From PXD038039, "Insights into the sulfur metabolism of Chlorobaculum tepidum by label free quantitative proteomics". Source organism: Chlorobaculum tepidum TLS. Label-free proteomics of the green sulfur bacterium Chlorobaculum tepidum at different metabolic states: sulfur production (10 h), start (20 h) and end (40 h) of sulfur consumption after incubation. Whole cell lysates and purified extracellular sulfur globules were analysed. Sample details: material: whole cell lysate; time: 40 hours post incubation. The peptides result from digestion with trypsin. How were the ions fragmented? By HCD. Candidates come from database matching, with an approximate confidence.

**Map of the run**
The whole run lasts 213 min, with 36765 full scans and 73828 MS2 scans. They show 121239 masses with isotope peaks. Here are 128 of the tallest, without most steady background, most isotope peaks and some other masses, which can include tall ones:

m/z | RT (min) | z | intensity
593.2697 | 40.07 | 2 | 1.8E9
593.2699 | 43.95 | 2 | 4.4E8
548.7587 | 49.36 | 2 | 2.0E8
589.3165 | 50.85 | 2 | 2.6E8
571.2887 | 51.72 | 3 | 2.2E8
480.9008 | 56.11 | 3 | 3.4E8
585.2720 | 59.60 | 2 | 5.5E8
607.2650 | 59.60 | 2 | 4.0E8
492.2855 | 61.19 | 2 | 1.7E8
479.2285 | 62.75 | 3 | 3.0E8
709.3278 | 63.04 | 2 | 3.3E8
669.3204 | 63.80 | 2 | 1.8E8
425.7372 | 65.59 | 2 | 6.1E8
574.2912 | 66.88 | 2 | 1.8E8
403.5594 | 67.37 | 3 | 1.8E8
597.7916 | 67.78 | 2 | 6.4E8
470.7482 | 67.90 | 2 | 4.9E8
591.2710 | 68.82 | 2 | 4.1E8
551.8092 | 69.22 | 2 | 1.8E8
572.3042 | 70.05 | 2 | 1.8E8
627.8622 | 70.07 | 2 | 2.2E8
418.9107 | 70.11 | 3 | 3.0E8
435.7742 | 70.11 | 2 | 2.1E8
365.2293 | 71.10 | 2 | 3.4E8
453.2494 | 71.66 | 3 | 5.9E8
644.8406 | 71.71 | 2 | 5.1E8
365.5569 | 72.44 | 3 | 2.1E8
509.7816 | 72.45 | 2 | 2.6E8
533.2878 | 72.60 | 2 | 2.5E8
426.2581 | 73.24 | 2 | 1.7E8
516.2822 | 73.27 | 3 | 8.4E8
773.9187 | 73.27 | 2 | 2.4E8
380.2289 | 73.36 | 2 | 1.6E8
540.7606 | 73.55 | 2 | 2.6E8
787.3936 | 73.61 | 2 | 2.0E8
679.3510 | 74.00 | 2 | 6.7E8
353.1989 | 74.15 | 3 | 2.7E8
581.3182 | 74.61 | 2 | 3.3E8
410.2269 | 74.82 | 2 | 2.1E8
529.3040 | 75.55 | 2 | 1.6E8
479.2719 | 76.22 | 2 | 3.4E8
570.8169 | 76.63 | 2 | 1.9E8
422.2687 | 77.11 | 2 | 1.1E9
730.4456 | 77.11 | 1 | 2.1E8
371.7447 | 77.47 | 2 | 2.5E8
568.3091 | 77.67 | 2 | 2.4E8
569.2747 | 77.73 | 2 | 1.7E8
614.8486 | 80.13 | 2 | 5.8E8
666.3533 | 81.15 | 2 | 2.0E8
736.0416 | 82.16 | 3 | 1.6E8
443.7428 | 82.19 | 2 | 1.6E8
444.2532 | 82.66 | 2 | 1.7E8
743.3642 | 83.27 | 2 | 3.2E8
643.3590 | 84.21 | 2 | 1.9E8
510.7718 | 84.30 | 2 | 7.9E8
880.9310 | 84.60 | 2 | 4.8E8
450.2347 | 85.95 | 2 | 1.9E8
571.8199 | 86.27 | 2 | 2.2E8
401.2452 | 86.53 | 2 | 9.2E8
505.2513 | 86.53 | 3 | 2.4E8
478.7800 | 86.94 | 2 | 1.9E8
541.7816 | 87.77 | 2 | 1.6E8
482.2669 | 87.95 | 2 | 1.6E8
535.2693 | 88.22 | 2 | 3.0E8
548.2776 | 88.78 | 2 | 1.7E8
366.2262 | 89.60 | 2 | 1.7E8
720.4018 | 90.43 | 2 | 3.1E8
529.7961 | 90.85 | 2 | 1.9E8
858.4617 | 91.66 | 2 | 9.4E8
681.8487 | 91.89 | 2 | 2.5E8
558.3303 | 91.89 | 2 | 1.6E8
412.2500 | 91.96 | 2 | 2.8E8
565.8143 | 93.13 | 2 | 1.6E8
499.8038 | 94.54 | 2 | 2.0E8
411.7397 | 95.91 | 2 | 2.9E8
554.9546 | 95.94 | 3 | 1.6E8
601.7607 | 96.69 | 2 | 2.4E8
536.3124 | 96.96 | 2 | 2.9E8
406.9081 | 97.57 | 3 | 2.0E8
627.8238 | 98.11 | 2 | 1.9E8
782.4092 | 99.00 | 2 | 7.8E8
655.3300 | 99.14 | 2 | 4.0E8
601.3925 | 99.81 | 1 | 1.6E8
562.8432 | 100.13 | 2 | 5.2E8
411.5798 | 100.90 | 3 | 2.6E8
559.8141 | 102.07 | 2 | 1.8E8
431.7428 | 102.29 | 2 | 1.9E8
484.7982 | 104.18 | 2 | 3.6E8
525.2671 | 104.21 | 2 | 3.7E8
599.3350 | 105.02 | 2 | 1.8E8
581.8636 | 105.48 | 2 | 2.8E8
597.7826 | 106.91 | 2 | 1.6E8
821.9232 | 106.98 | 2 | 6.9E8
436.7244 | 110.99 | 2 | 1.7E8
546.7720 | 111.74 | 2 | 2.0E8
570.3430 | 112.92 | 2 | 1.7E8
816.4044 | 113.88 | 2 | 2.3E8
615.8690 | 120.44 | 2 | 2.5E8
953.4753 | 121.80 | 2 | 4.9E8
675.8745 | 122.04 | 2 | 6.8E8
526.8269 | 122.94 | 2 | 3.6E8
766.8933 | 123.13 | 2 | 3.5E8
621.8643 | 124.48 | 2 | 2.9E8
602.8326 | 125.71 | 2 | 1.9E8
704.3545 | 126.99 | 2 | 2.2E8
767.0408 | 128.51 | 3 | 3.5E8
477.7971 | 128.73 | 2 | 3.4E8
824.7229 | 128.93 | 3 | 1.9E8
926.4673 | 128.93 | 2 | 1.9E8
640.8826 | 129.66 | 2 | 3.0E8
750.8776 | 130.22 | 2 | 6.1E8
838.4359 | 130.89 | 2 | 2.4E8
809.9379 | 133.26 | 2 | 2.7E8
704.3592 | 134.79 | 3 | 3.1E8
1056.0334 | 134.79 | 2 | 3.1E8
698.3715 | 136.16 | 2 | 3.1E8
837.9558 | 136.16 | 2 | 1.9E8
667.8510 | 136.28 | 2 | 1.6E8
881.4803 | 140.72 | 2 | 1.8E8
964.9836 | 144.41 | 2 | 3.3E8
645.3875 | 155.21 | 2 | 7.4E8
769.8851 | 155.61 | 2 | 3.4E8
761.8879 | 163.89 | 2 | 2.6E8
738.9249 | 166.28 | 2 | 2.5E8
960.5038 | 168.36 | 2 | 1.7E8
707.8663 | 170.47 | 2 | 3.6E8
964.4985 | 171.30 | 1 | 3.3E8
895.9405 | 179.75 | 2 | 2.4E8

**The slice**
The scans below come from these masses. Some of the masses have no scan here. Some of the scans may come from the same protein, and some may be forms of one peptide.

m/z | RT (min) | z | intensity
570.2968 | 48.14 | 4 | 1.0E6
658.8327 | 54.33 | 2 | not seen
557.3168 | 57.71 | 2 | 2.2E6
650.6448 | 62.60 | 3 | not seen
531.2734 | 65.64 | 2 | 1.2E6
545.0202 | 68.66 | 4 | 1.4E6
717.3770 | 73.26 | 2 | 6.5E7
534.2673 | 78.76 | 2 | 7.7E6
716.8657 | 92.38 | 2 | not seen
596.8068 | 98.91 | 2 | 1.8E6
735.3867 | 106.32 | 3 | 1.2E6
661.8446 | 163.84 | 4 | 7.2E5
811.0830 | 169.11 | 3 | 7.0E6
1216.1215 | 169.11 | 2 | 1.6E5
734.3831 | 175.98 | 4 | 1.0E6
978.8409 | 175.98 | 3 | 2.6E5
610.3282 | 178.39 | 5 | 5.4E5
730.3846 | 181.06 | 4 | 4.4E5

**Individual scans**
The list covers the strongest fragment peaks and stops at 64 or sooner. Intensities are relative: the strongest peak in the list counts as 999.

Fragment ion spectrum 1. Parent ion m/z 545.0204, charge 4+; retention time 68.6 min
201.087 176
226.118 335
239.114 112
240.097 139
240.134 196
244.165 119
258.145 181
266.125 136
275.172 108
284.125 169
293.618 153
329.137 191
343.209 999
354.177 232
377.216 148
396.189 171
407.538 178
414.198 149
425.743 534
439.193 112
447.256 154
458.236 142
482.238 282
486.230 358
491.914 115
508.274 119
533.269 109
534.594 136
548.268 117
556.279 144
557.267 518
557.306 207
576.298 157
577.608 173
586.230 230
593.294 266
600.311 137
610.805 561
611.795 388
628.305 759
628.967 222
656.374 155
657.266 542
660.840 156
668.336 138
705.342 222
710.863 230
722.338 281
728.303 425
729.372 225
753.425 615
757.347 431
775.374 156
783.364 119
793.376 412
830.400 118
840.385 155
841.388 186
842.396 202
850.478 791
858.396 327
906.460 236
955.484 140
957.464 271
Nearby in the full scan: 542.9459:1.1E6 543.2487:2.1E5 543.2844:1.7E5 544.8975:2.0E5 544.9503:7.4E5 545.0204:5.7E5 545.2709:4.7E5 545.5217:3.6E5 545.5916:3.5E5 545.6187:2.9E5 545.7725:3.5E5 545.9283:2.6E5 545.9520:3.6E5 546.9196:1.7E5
What it could be:
1. AREEAAETVHQIHEEATQK 0.99
Fragment annotation: 258.15 is y2-NH3, 275.17 is y2, 407.54 is y10+++, 447.26 is y4, 458.24 is a4, 486.23 is b4, 533.27 is y9-H2O++, 534.59 is b14+++, 557.27 is b5, 576.30 is y5, 577.61 is b15+++, 600.31 is a6, 610.81 is y10++, 611.80 is b11++, 628.31 is b6, 668.34 is b12++, 705.34 is y6, 710.86 is y12++, 757.35 is b7, 830.40 is a8, 840.39 is b8-H2O, 842.40 is y7, 858.40 is b8, 955.48 is y8, 957.46 is b9

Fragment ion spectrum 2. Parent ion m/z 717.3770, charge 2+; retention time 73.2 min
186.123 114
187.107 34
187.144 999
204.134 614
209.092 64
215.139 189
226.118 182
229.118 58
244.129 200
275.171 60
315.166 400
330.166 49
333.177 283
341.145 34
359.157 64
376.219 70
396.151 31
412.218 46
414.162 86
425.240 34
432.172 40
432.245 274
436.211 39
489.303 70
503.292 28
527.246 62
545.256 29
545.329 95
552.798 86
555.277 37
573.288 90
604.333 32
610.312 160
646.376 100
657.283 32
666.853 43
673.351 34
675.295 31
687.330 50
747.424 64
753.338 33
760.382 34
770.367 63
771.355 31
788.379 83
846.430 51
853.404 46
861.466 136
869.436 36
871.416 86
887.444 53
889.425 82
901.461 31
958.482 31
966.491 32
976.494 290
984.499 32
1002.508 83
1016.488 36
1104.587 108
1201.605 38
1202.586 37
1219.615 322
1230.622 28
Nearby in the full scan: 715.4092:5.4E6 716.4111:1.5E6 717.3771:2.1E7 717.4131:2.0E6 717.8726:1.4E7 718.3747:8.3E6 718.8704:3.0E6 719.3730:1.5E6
What it could be: unidentified

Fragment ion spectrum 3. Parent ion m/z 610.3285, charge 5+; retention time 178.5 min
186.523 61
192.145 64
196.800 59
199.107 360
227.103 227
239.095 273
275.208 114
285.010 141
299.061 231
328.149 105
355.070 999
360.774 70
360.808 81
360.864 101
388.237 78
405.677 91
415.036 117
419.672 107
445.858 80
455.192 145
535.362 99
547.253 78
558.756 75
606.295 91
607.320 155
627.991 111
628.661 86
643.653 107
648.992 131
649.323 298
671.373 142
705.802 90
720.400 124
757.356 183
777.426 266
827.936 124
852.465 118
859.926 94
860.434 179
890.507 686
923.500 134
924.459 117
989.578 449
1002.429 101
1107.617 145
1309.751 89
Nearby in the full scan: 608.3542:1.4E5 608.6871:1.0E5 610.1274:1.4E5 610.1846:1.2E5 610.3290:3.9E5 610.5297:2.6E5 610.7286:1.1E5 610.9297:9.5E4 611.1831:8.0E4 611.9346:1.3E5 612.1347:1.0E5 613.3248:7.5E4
What it could be:
1. AGLLHDIGLVLPETEM[+15.9949]PHALAGMEFLKK as its M+1 isotope 0.99
Fragment annotation: 275.21 is y2, 328.15 is int PET, 535.36 is y4, 607.32 is b6, 648.99 is y17+++, 649.32 is y17+++ isotope, 671.37 is y12++, 720.40 is b7, 777.43 is b8, 827.94 is y15-CH4SO++, 852.47 is y7, 859.93 is y15++, 860.43 is y15++ isotope, 890.51 is b9, 923.50 is y8, 924.46 is y16++, 989.58 is b10, 1107.62 is y10

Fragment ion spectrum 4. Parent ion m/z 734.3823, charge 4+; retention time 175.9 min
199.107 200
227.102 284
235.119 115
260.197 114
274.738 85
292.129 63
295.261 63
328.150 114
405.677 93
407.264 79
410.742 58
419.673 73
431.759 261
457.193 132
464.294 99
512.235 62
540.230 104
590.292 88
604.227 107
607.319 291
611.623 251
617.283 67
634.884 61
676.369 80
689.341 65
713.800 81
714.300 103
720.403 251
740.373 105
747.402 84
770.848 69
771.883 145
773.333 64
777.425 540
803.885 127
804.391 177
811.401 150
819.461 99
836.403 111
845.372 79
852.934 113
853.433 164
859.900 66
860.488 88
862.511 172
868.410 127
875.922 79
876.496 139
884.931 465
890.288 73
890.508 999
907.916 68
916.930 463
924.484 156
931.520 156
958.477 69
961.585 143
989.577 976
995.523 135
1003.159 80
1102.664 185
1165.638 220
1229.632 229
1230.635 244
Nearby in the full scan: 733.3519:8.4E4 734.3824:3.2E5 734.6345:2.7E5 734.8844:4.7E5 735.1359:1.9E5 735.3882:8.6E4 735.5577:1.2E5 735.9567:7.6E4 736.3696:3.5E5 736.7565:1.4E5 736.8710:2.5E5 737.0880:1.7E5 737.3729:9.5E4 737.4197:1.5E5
What it could be:
1. AGLLHDIGLVLPETEM[+15.9949]PHALAGM[+15.9949]EFLK 0.99
Fragment annotation: 199.11 is int PE-CO, 227.10 is int PE, 235.12 is int PH, 260.20 is y2, 328.15 is int PET, 407.26 is y3, 457.19 is int PETE, 604.23 is int PETEM[+15.9949], 607.32 is b6, 611.62 is y16+++, 676.37 is y6-CH4SO, 720.40 is b7, 747.40 is y7-CH4SO, 771.88 is y14-CH4SO++, 777.43 is b8, 803.89 is y14++, 804.39 is y14++ isotope, 811.40 is y7, 836.40 is y15-CH4SO++, 860.49 is y8-CH4SO, 862.51 is a9, 868.41 is y15++, 884.93 is y16-CH4SO++, 890.51 is b9, 916.93 is y16++, 924.48 is y8, 931.52 is y9-CH4SO, 961.59 is a10, 989.58 is b10, 995.52 is y9, 1102.66 is b11, 1165.64 is y11-CH4SO, 1229.63 is y11, 1230.64 is y11 isotope

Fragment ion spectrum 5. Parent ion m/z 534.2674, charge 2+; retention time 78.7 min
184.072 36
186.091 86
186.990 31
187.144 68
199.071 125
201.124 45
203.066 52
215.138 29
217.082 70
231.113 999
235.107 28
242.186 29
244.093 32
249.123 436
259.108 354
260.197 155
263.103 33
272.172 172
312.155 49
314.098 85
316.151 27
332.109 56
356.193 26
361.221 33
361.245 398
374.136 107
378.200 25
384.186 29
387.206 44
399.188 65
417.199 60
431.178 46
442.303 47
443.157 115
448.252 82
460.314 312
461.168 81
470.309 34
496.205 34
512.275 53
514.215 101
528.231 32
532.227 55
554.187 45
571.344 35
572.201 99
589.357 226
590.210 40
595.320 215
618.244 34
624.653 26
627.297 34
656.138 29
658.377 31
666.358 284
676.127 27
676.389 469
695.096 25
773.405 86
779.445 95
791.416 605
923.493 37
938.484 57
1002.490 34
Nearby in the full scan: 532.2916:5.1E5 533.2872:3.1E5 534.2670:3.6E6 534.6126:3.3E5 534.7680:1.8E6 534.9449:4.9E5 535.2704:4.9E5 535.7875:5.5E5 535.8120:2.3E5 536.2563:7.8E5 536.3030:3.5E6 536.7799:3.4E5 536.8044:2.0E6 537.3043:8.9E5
What it could be:
1. EFDSEVTIK 0.99
Fragment annotation: 187.14 is int TI-CO, 199.07 is int SE-H2O, 201.12 is int VT, 203.07 is int DS, 215.14 is int TI, 217.08 is int SE, 235.11 is int FD-CO, 242.19 is y2-H2O, 249.12 is a2, 259.11 is b2-H2O, 260.20 is y2, 263.10 is int FD, 314.10 is int DSE-H2O, 316.15 is int SEV, 332.11 is int DSE, 361.25 is y3, 374.14 is b3-H2O, 387.21 is y7-H2O++, 417.20 is int SEVT, 431.18 is int DSEV, 442.30 is y4-H2O, 460.31 is y4, 461.17 is b4-H2O, 571.34 is y5-H2O, 589.36 is y5, 590.21 is b5-H2O, 658.38 is y6-H2O, 676.39 is y6, 773.41 is y7-H2O, 791.42 is y7, 938.48 is y8

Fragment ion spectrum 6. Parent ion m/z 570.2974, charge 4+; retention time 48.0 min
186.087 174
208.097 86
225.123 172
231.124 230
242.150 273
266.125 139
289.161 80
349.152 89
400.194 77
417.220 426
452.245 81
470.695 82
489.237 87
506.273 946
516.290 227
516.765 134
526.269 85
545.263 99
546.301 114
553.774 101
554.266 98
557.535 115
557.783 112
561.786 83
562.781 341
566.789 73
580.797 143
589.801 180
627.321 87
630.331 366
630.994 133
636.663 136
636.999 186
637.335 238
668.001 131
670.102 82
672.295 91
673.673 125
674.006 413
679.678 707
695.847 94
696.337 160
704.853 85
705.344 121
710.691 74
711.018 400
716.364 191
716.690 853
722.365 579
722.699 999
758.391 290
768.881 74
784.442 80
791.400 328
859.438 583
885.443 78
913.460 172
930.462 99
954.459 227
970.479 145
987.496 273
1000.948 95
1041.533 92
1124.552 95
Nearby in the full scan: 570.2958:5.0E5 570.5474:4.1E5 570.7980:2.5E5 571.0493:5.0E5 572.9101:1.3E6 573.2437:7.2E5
What it could be:
1. LQEQREELKHQTQNVQNR 0.99
Fragment annotation: 225.12 is b2-NH3, 242.15 is b2, 289.16 is y2, 400.19 is y3-NH3, 417.22 is y3, 516.29 is y4, 553.77 is y9-H2O++, 554.27 is y9-NH3++, 562.78 is y9++, 630.33 is y5, 636.66 is y15+++, 637.00 is y15+++ isotope, 637.34 is y15+++ 2nd isotope, 679.68 is y16+++, 722.37 is y17+++, 722.70 is y17+++ isotope, 758.39 is y6, 859.44 is y7, 970.48 is y8-NH3, 987.50 is y8, 1124.55 is y9

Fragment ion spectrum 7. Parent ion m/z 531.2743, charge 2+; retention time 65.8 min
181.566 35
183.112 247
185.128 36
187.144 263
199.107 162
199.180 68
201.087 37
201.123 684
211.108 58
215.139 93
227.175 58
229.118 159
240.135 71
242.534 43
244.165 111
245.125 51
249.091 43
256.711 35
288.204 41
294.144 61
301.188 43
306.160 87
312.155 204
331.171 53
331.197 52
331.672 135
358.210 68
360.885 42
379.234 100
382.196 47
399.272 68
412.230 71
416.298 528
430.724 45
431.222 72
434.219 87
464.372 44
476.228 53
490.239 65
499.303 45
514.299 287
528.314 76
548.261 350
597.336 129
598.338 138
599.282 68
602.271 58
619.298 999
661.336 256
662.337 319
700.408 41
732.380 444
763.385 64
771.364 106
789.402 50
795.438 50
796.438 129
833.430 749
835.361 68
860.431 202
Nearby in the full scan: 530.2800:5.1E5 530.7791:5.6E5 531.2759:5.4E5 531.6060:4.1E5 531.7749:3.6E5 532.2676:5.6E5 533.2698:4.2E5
What it could be:
1. EVTLANQMR 0.99
Fragment annotation: 185.13 is int LA, 187.14 is int TL-CO, 201.12 is a2, 211.11 is b2-H2O, 215.14 is int TL, 229.12 is b2, 306.16 is y2, 312.16 is b3-H2O, 434.22 is y3, 548.26 is y4, 602.27 is y5-NH3, 619.30 is y5, 732.38 is y6, 833.43 is y7

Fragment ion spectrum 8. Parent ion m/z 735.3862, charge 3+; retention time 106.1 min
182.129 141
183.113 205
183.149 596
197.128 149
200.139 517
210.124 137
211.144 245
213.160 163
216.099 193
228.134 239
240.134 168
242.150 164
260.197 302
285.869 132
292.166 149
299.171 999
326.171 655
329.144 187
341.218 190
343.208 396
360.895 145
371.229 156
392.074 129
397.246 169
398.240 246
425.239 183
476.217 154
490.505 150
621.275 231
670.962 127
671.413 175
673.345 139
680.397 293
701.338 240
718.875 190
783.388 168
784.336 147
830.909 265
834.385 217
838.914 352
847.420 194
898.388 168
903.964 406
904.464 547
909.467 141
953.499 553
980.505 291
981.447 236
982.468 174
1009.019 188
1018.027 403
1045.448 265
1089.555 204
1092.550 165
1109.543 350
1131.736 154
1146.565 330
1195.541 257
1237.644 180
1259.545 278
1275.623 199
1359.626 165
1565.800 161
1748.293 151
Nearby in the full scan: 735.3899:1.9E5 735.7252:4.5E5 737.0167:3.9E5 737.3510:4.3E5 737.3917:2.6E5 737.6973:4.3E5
What it could be:
1. AVQVIQEAQKEANDYKELK 0.90
Fragment annotation: 260.20 is y2, 299.17 is b3, 329.14 is int QEA, 341.22 is int QVI, 371.23 is y3-H2O, 398.24 is b4, 680.40 is y5, 718.88 is y12++, 783.39 is y13++, 838.91 is y14-NH3++, 847.42 is y14++, 903.96 is y15++, 904.46 is y15++ isotope, 909.47 is y7, 953.50 is y16++, 980.51 is y8, 1009.02 is y17-NH3++, 1109.54 is y9, 1237.64 is y10

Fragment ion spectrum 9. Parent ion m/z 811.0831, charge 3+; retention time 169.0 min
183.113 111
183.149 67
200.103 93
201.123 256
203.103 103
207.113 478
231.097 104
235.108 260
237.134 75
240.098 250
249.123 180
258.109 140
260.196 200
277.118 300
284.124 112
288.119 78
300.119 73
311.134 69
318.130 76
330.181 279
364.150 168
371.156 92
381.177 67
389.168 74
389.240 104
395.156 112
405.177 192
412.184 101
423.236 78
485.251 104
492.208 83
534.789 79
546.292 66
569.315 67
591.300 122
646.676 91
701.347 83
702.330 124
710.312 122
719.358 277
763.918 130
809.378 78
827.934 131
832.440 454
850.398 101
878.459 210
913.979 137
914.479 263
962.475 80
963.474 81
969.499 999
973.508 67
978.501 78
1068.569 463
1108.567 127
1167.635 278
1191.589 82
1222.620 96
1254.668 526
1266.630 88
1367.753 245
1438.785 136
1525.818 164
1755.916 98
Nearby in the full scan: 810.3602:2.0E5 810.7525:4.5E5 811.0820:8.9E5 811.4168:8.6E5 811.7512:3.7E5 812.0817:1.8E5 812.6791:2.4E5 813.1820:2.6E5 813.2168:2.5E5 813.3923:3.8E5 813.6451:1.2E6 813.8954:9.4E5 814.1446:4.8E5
What it could be:
1. ISFEQATESALSVVHIQSDELK 0.99
Fragment annotation: 183.11 is b2-H2O, 200.10 is int QA, 201.12 is b2, 203.10 is int TE-CO, 207.11 is int SF-CO, 231.10 is int TE, 235.11 is int SF, 237.13 is int VH, 240.10 is int EQ-H2O, 249.12 is int FE-CO, 258.11 is int EQ, 260.20 is y2, 277.12 is int FE, 288.12 is int ESA, 300.12 is int TES-H2O, 318.13 is int TES, 330.18 is b3-H2O, 364.15 is int SFE, 389.17 is int ATES, 389.24 is y3, 405.18 is int FEQ, 423.24 is int SVVH, 485.25 is y8++, 492.21 is int SFEQ, 534.79 is y9++, 591.30 is y5, 701.35 is y6-H2O, 702.33 is y6-NH3, 719.36 is y6, 827.93 is y15++, 832.44 is y7, 878.46 is y16++, 913.98 is y17++, 914.48 is y17++ isotope, 969.50 is y8, 1068.57 is y9, 1167.64 is y10, 1254.67 is y11, 1367.75 is y12, 1438.79 is y13, 1525.82 is y14, 1755.92 is y16

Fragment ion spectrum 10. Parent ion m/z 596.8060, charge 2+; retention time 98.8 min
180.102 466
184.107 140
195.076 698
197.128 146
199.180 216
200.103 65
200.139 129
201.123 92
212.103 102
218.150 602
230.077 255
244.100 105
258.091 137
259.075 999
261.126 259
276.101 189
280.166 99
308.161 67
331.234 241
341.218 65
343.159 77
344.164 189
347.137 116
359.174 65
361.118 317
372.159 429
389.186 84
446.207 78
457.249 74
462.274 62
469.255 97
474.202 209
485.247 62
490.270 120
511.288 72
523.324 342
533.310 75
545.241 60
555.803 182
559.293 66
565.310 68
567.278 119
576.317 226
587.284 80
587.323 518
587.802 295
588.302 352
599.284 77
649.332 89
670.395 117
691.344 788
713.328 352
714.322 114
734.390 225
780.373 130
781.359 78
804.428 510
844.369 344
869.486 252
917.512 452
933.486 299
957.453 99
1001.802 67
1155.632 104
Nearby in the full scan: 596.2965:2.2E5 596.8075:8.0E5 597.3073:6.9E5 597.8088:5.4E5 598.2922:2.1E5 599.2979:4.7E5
What it could be:
1. QM[+15.9949]LIDNMIAK 0.99
Fragment annotation: 200.14 is y2-H2O, 201.12 is y2-NH3, 212.10 is b2-CH4SO, 218.15 is y2, 230.08 is int DN, 258.09 is b2-H2O, 259.08 is b2-NH3, 276.10 is b2, 331.23 is y3, 343.16 is int IDN, 359.17 is int NMI, 361.12 is int DNM, 372.16 is b3-NH3, 389.19 is b3, 462.27 is y4, 474.20 is int IDNM, 485.25 is b4-NH3, 559.29 is y5-NH3, 576.32 is y5, 587.80 is precursor-H2O++, 588.30 is precursor-H2O++ isotope, 599.28 is b5-H2O, 691.34 is y6, 713.33 is b6-H2O, 804.43 is y7, 844.37 is b7-H2O, 917.51 is y8, 957.45 is b8-H2O
Probably mixed in: IM[+15.9949]AQFPPM[+15.9949]VK, charge 2, m/z 597.31; its peaks: 261.13 is b2, 490.27 is y4, 587.32 is y5, 734.39 is y6, 933.49 is y8

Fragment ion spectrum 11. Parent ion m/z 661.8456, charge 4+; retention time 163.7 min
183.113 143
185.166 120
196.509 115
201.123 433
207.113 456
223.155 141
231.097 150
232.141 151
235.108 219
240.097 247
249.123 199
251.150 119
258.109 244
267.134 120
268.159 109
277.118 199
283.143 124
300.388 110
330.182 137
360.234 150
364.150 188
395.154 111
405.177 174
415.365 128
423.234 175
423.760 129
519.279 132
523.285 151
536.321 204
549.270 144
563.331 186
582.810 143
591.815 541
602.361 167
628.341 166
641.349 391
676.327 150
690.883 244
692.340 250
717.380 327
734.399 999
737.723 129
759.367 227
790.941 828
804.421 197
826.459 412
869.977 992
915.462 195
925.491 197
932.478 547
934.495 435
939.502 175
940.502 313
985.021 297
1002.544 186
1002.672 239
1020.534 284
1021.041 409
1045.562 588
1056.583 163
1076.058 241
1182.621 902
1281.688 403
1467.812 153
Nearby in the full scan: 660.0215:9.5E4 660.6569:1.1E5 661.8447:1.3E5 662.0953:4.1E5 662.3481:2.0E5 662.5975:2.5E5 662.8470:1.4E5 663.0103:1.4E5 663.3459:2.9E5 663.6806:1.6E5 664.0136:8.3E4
Compared with scan 9, this peptide measures about 213.13 Da heavier. Shared peaks include that scan's b2. Shifted by that mass: that scan's y3 to 602.36 (y5 here), y5 to 804.42 (y7 here), y6 to 932.48 (y8 here), y7 to 1045.56 (y9 here), y8 to 1182.62 (y10 here).
What it could be:
1. ISFEQATESALSVVHIQSDELKGR 0.99
Fragment annotation: 183.11 is b2-H2O, 201.12 is b2, 207.11 is int SF-CO, 223.16 is int HI-CO, 231.10 is int TE, 232.14 is y2, 235.11 is int SF, 240.10 is int EQ-H2O, 249.12 is int FE-CO, 251.15 is int HI, 258.11 is int EQ, 277.12 is int FE, 330.18 is b3-H2O, 360.23 is y3, 364.15 is int SFE, 405.18 is int FEQ, 423.23 is int SVVH, 523.29 is y9++, 582.81 is y10-H2O++, 591.82 is y10++, 602.36 is y5, 641.35 is y11++, 676.33 is b6, 690.88 is y12++, 734.40 is y13++, 759.37 is b7-H2O, 790.94 is y14++, 804.42 is y7, 826.46 is y15++, 869.98 is y16++, 925.49 is y17-H2O++, 932.48 is y8, 934.50 is y17++, 985.02 is y18++, 1020.53 is y19++, 1021.04 is y19++ isotope, 1045.56 is y9, 1076.06 is y20-NH3++, 1182.62 is y10, 1281.69 is y11

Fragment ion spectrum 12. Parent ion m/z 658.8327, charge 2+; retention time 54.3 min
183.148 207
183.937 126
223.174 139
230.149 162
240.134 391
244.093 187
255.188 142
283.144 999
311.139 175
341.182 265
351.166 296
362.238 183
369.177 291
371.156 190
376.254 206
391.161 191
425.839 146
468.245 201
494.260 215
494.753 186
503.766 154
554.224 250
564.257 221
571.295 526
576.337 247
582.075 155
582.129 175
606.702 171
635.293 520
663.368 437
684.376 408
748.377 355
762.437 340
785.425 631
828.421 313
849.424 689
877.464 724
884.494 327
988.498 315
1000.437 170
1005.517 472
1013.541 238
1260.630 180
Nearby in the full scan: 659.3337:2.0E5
What it could be:
1. YFQDVSAETKK as its M+1 isotope 0.90
Fragment annotation: 283.14 is a2, 311.14 is b2, 376.25 is y3, 391.16 is int FQD, 494.26 is y9-H2O++, 494.75 is y9-NH3++, 554.22 is b4, 576.34 is y5, 663.37 is y6, 762.44 is y7, 877.46 is y8, 988.50 is y9-NH3, 1005.52 is y9
Probably mixed in: [-17.0265]-QKEVTLANQM[+15.9949]R, charge 2, m/z 658.83; its peaks: 240.13 is b2, 369.18 is b3, 468.25 is b4, 564.26 is y4, 635.29 is y5, 748.38 is y6, 849.42 is y7

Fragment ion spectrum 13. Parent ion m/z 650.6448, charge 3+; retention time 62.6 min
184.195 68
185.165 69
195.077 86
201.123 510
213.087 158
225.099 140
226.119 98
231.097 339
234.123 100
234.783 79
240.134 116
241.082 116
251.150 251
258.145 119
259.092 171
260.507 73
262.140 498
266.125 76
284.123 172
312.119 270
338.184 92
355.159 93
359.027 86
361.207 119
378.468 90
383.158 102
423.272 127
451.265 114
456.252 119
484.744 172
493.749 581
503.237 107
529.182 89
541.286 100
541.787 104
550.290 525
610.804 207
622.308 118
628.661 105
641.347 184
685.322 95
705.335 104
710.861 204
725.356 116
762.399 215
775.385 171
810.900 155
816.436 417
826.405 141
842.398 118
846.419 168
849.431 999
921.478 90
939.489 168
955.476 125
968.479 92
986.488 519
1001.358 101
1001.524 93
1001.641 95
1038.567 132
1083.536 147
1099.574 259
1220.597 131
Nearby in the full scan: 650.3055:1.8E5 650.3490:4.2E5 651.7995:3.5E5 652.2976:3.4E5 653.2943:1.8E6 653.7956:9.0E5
Compared with scan 1, the neutral mass is about 227.14 Da lighter. Shared peaks include that scan's y6, y7, y8, y10++ and y12++. Shifted by that mass: scan 1's b4 to 259.09 (b2 here).
What it could be:
1. EEAAETVHQIHEEATQK 0.99
Fragment annotation: 231.10 is a2, 241.08 is b2-H2O, 258.15 is y2-NH3, 259.09 is b2, 312.12 is b3-H2O, 338.18 is int TVH, 383.16 is b4-H2O, 610.80 is y10++, 705.34 is y6, 710.86 is y12++, 775.39 is y13++, 810.90 is y14++, 842.40 is y7, 846.42 is y15++, 955.48 is y8, 1083.54 is y9, 1220.60 is y10

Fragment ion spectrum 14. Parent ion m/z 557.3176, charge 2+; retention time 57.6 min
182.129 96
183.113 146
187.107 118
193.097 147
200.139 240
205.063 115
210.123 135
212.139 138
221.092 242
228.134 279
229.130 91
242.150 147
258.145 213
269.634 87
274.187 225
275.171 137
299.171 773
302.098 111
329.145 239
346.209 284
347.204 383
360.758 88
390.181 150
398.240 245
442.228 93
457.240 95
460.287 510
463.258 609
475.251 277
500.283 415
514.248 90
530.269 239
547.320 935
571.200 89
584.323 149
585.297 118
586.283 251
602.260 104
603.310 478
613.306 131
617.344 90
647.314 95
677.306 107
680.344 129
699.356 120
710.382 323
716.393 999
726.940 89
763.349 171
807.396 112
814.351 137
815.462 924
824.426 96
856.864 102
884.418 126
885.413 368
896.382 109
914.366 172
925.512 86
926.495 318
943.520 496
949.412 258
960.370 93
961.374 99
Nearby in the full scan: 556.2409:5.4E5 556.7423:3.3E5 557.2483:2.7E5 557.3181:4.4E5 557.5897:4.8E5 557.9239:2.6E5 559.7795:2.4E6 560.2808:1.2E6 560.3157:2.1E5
What it could be:
1. AVQVIQEAQK 0.99
Fragment annotation: 200.14 is int VQ-CO, 228.13 is int VQ, 242.15 is int IQ, 258.15 is y2-NH3, 275.17 is y2, 299.17 is b3, 329.15 is int QEA, 346.21 is y3, 398.24 is b4, 442.23 is int IQEA, 457.24 is y4-H2O, 463.26 is y8-H2O++, 475.25 is y4, 585.30 is y5-H2O, 586.28 is y5-NH3, 603.31 is y5, 716.39 is y6, 815.46 is y7, 925.51 is y8-H2O, 926.50 is y8-NH3, 943.52 is y8
Probably mixed in: M[+15.9949]KNPDEDNYSITAR, charge 3, m/z 557.25; its peaks: 347.20 is y3, 390.18 is b3, 460.29 is y4, 547.32 is y5, 602.26 is b5, 710.38 is y6, 824.43 is y7, 960.37 is b8

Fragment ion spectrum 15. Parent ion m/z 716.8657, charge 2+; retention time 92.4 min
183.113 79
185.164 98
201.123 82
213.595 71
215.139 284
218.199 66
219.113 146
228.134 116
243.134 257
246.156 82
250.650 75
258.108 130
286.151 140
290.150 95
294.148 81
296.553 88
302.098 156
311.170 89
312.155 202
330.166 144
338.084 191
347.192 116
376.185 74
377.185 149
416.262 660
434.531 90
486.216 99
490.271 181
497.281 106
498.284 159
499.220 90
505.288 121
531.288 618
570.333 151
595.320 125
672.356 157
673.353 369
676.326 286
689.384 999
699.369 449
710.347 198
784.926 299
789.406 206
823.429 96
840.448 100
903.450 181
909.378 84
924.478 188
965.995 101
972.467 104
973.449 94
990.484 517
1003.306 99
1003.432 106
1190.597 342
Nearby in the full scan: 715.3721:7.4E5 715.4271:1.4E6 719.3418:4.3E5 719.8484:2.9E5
What it could be:
1. LESISNLTAEEAR 0.99
Fragment annotation: 215.14 is a2, 243.13 is b2, 246.16 is y2, 312.16 is b3-H2O, 330.17 is b3, 676.33 is y6, 789.41 is y7, 840.45 is b8-H2O, 903.45 is y8, 972.47 is y9-H2O, 973.45 is y9-NH3, 990.48 is y9, 1190.60 is y11

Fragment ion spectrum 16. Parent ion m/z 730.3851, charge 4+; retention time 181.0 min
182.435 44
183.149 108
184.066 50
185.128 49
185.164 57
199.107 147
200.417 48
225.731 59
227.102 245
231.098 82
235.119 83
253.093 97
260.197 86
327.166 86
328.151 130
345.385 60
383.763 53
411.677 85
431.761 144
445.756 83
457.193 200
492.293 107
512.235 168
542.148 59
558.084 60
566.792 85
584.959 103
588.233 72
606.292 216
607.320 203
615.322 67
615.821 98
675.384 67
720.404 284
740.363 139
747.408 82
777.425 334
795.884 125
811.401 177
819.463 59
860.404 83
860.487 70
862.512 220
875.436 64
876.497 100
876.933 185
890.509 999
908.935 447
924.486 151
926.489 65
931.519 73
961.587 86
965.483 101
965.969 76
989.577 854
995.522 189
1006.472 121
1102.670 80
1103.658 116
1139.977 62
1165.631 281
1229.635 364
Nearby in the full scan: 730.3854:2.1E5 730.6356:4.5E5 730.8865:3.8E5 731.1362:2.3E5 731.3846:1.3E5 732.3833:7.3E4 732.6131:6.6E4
Relative to scan 4, this peptide measures about 15.99 Da lighter. The peaks in common include that scan's b9, b10, b11, y2, y7, y8, y9 and y11. Moved by the same mass, divided by the ion's charge: that scan's y14++ to 795.88, y15++ to 860.40, y16++ to 908.94, y16+++ to 606.29.
What it could be:
1. AGLLHDIGLVLPETEMPHALAGM[+15.9949]EFLK 0.99
Fragment annotation: 185.13 is int AL, 199.11 is int PE-CO, 227.10 is int PE, 231.10 is int ET, 235.12 is int PH, 253.09 is int HD, 260.20 is y2, 328.15 is int PET, 445.76 is b9++, 457.19 is int PETE, 492.29 is b5, 566.79 is y10++, 588.23 is int PETEM, 606.29 is y16+++, 607.32 is b6, 615.32 is y11++, 615.82 is y11++ isotope, 720.40 is b7, 740.36 is y6, 747.41 is y7-CH4SO, 777.43 is b8, 795.88 is y14++, 811.40 is y7, 860.40 is y15++, 860.49 is y8-CH4SO, 862.51 is a9, 876.93 is y16-CH4SO++, 890.51 is b9, 908.94 is y16++, 924.49 is y8, 931.52 is y9-CH4SO, 961.59 is a10, 965.48 is y17++, 989.58 is b10, 995.52 is y9, 1102.67 is b11, 1165.63 is y11-CH4SO, 1229.64 is y11

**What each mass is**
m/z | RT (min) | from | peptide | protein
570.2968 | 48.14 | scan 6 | LQEQREELKHQTQNVQNR | rny
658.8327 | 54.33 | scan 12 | YFQDVSAETKK as its M+1 isotope | guaB
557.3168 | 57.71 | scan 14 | AVQVIQEAQK | rny
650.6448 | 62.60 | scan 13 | EEAAETVHQIHEEATQK | rny
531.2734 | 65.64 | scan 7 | EVTLANQMR | rny
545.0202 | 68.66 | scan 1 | AREEAAETVHQIHEEATQK | rny
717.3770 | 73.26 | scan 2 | no label | -
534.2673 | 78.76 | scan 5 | EFDSEVTIK | rny
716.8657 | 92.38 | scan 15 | LESISNLTAEEAR | rny
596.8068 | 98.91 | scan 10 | QM[+15.9949]LIDNMIAK | rny
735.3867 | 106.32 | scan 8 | AVQVIQEAQKEANDYKELK | rny
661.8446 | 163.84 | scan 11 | ISFEQATESALSVVHIQSDELKGR | rny
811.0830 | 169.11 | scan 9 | ISFEQATESALSVVHIQSDELK | rny
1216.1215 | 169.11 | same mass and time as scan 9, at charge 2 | ISFEQATESALSVVHIQSDELK | rny
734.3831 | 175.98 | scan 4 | AGLLHDIGLVLPETEM[+15.9949]PHALAGM[+15.9949]EFLK | rny
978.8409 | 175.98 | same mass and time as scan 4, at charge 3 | AGLLHDIGLVLPETEM[+15.9949]PHALAGM[+15.9949]EFLK | rny
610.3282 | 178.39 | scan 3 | AGLLHDIGLVLPETEM[+15.9949]PHALAGMEFLKK as its M+1 isotope | rny
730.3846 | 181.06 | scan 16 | AGLLHDIGLVLPETEMPHALAGM[+15.9949]EFLK | rny

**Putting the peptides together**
- Scans 1, 3, 4, 5, 6, 7, 8, 9, 10, 11, 13, 14, 15 and 16: 13 peptides of Ribonuclease Y (rny, Q8KEF5). These scans cover residues 44-62, 76-84, 99-107, 116-133, 148-189, 205-228 and 368-395 of its 524 residues.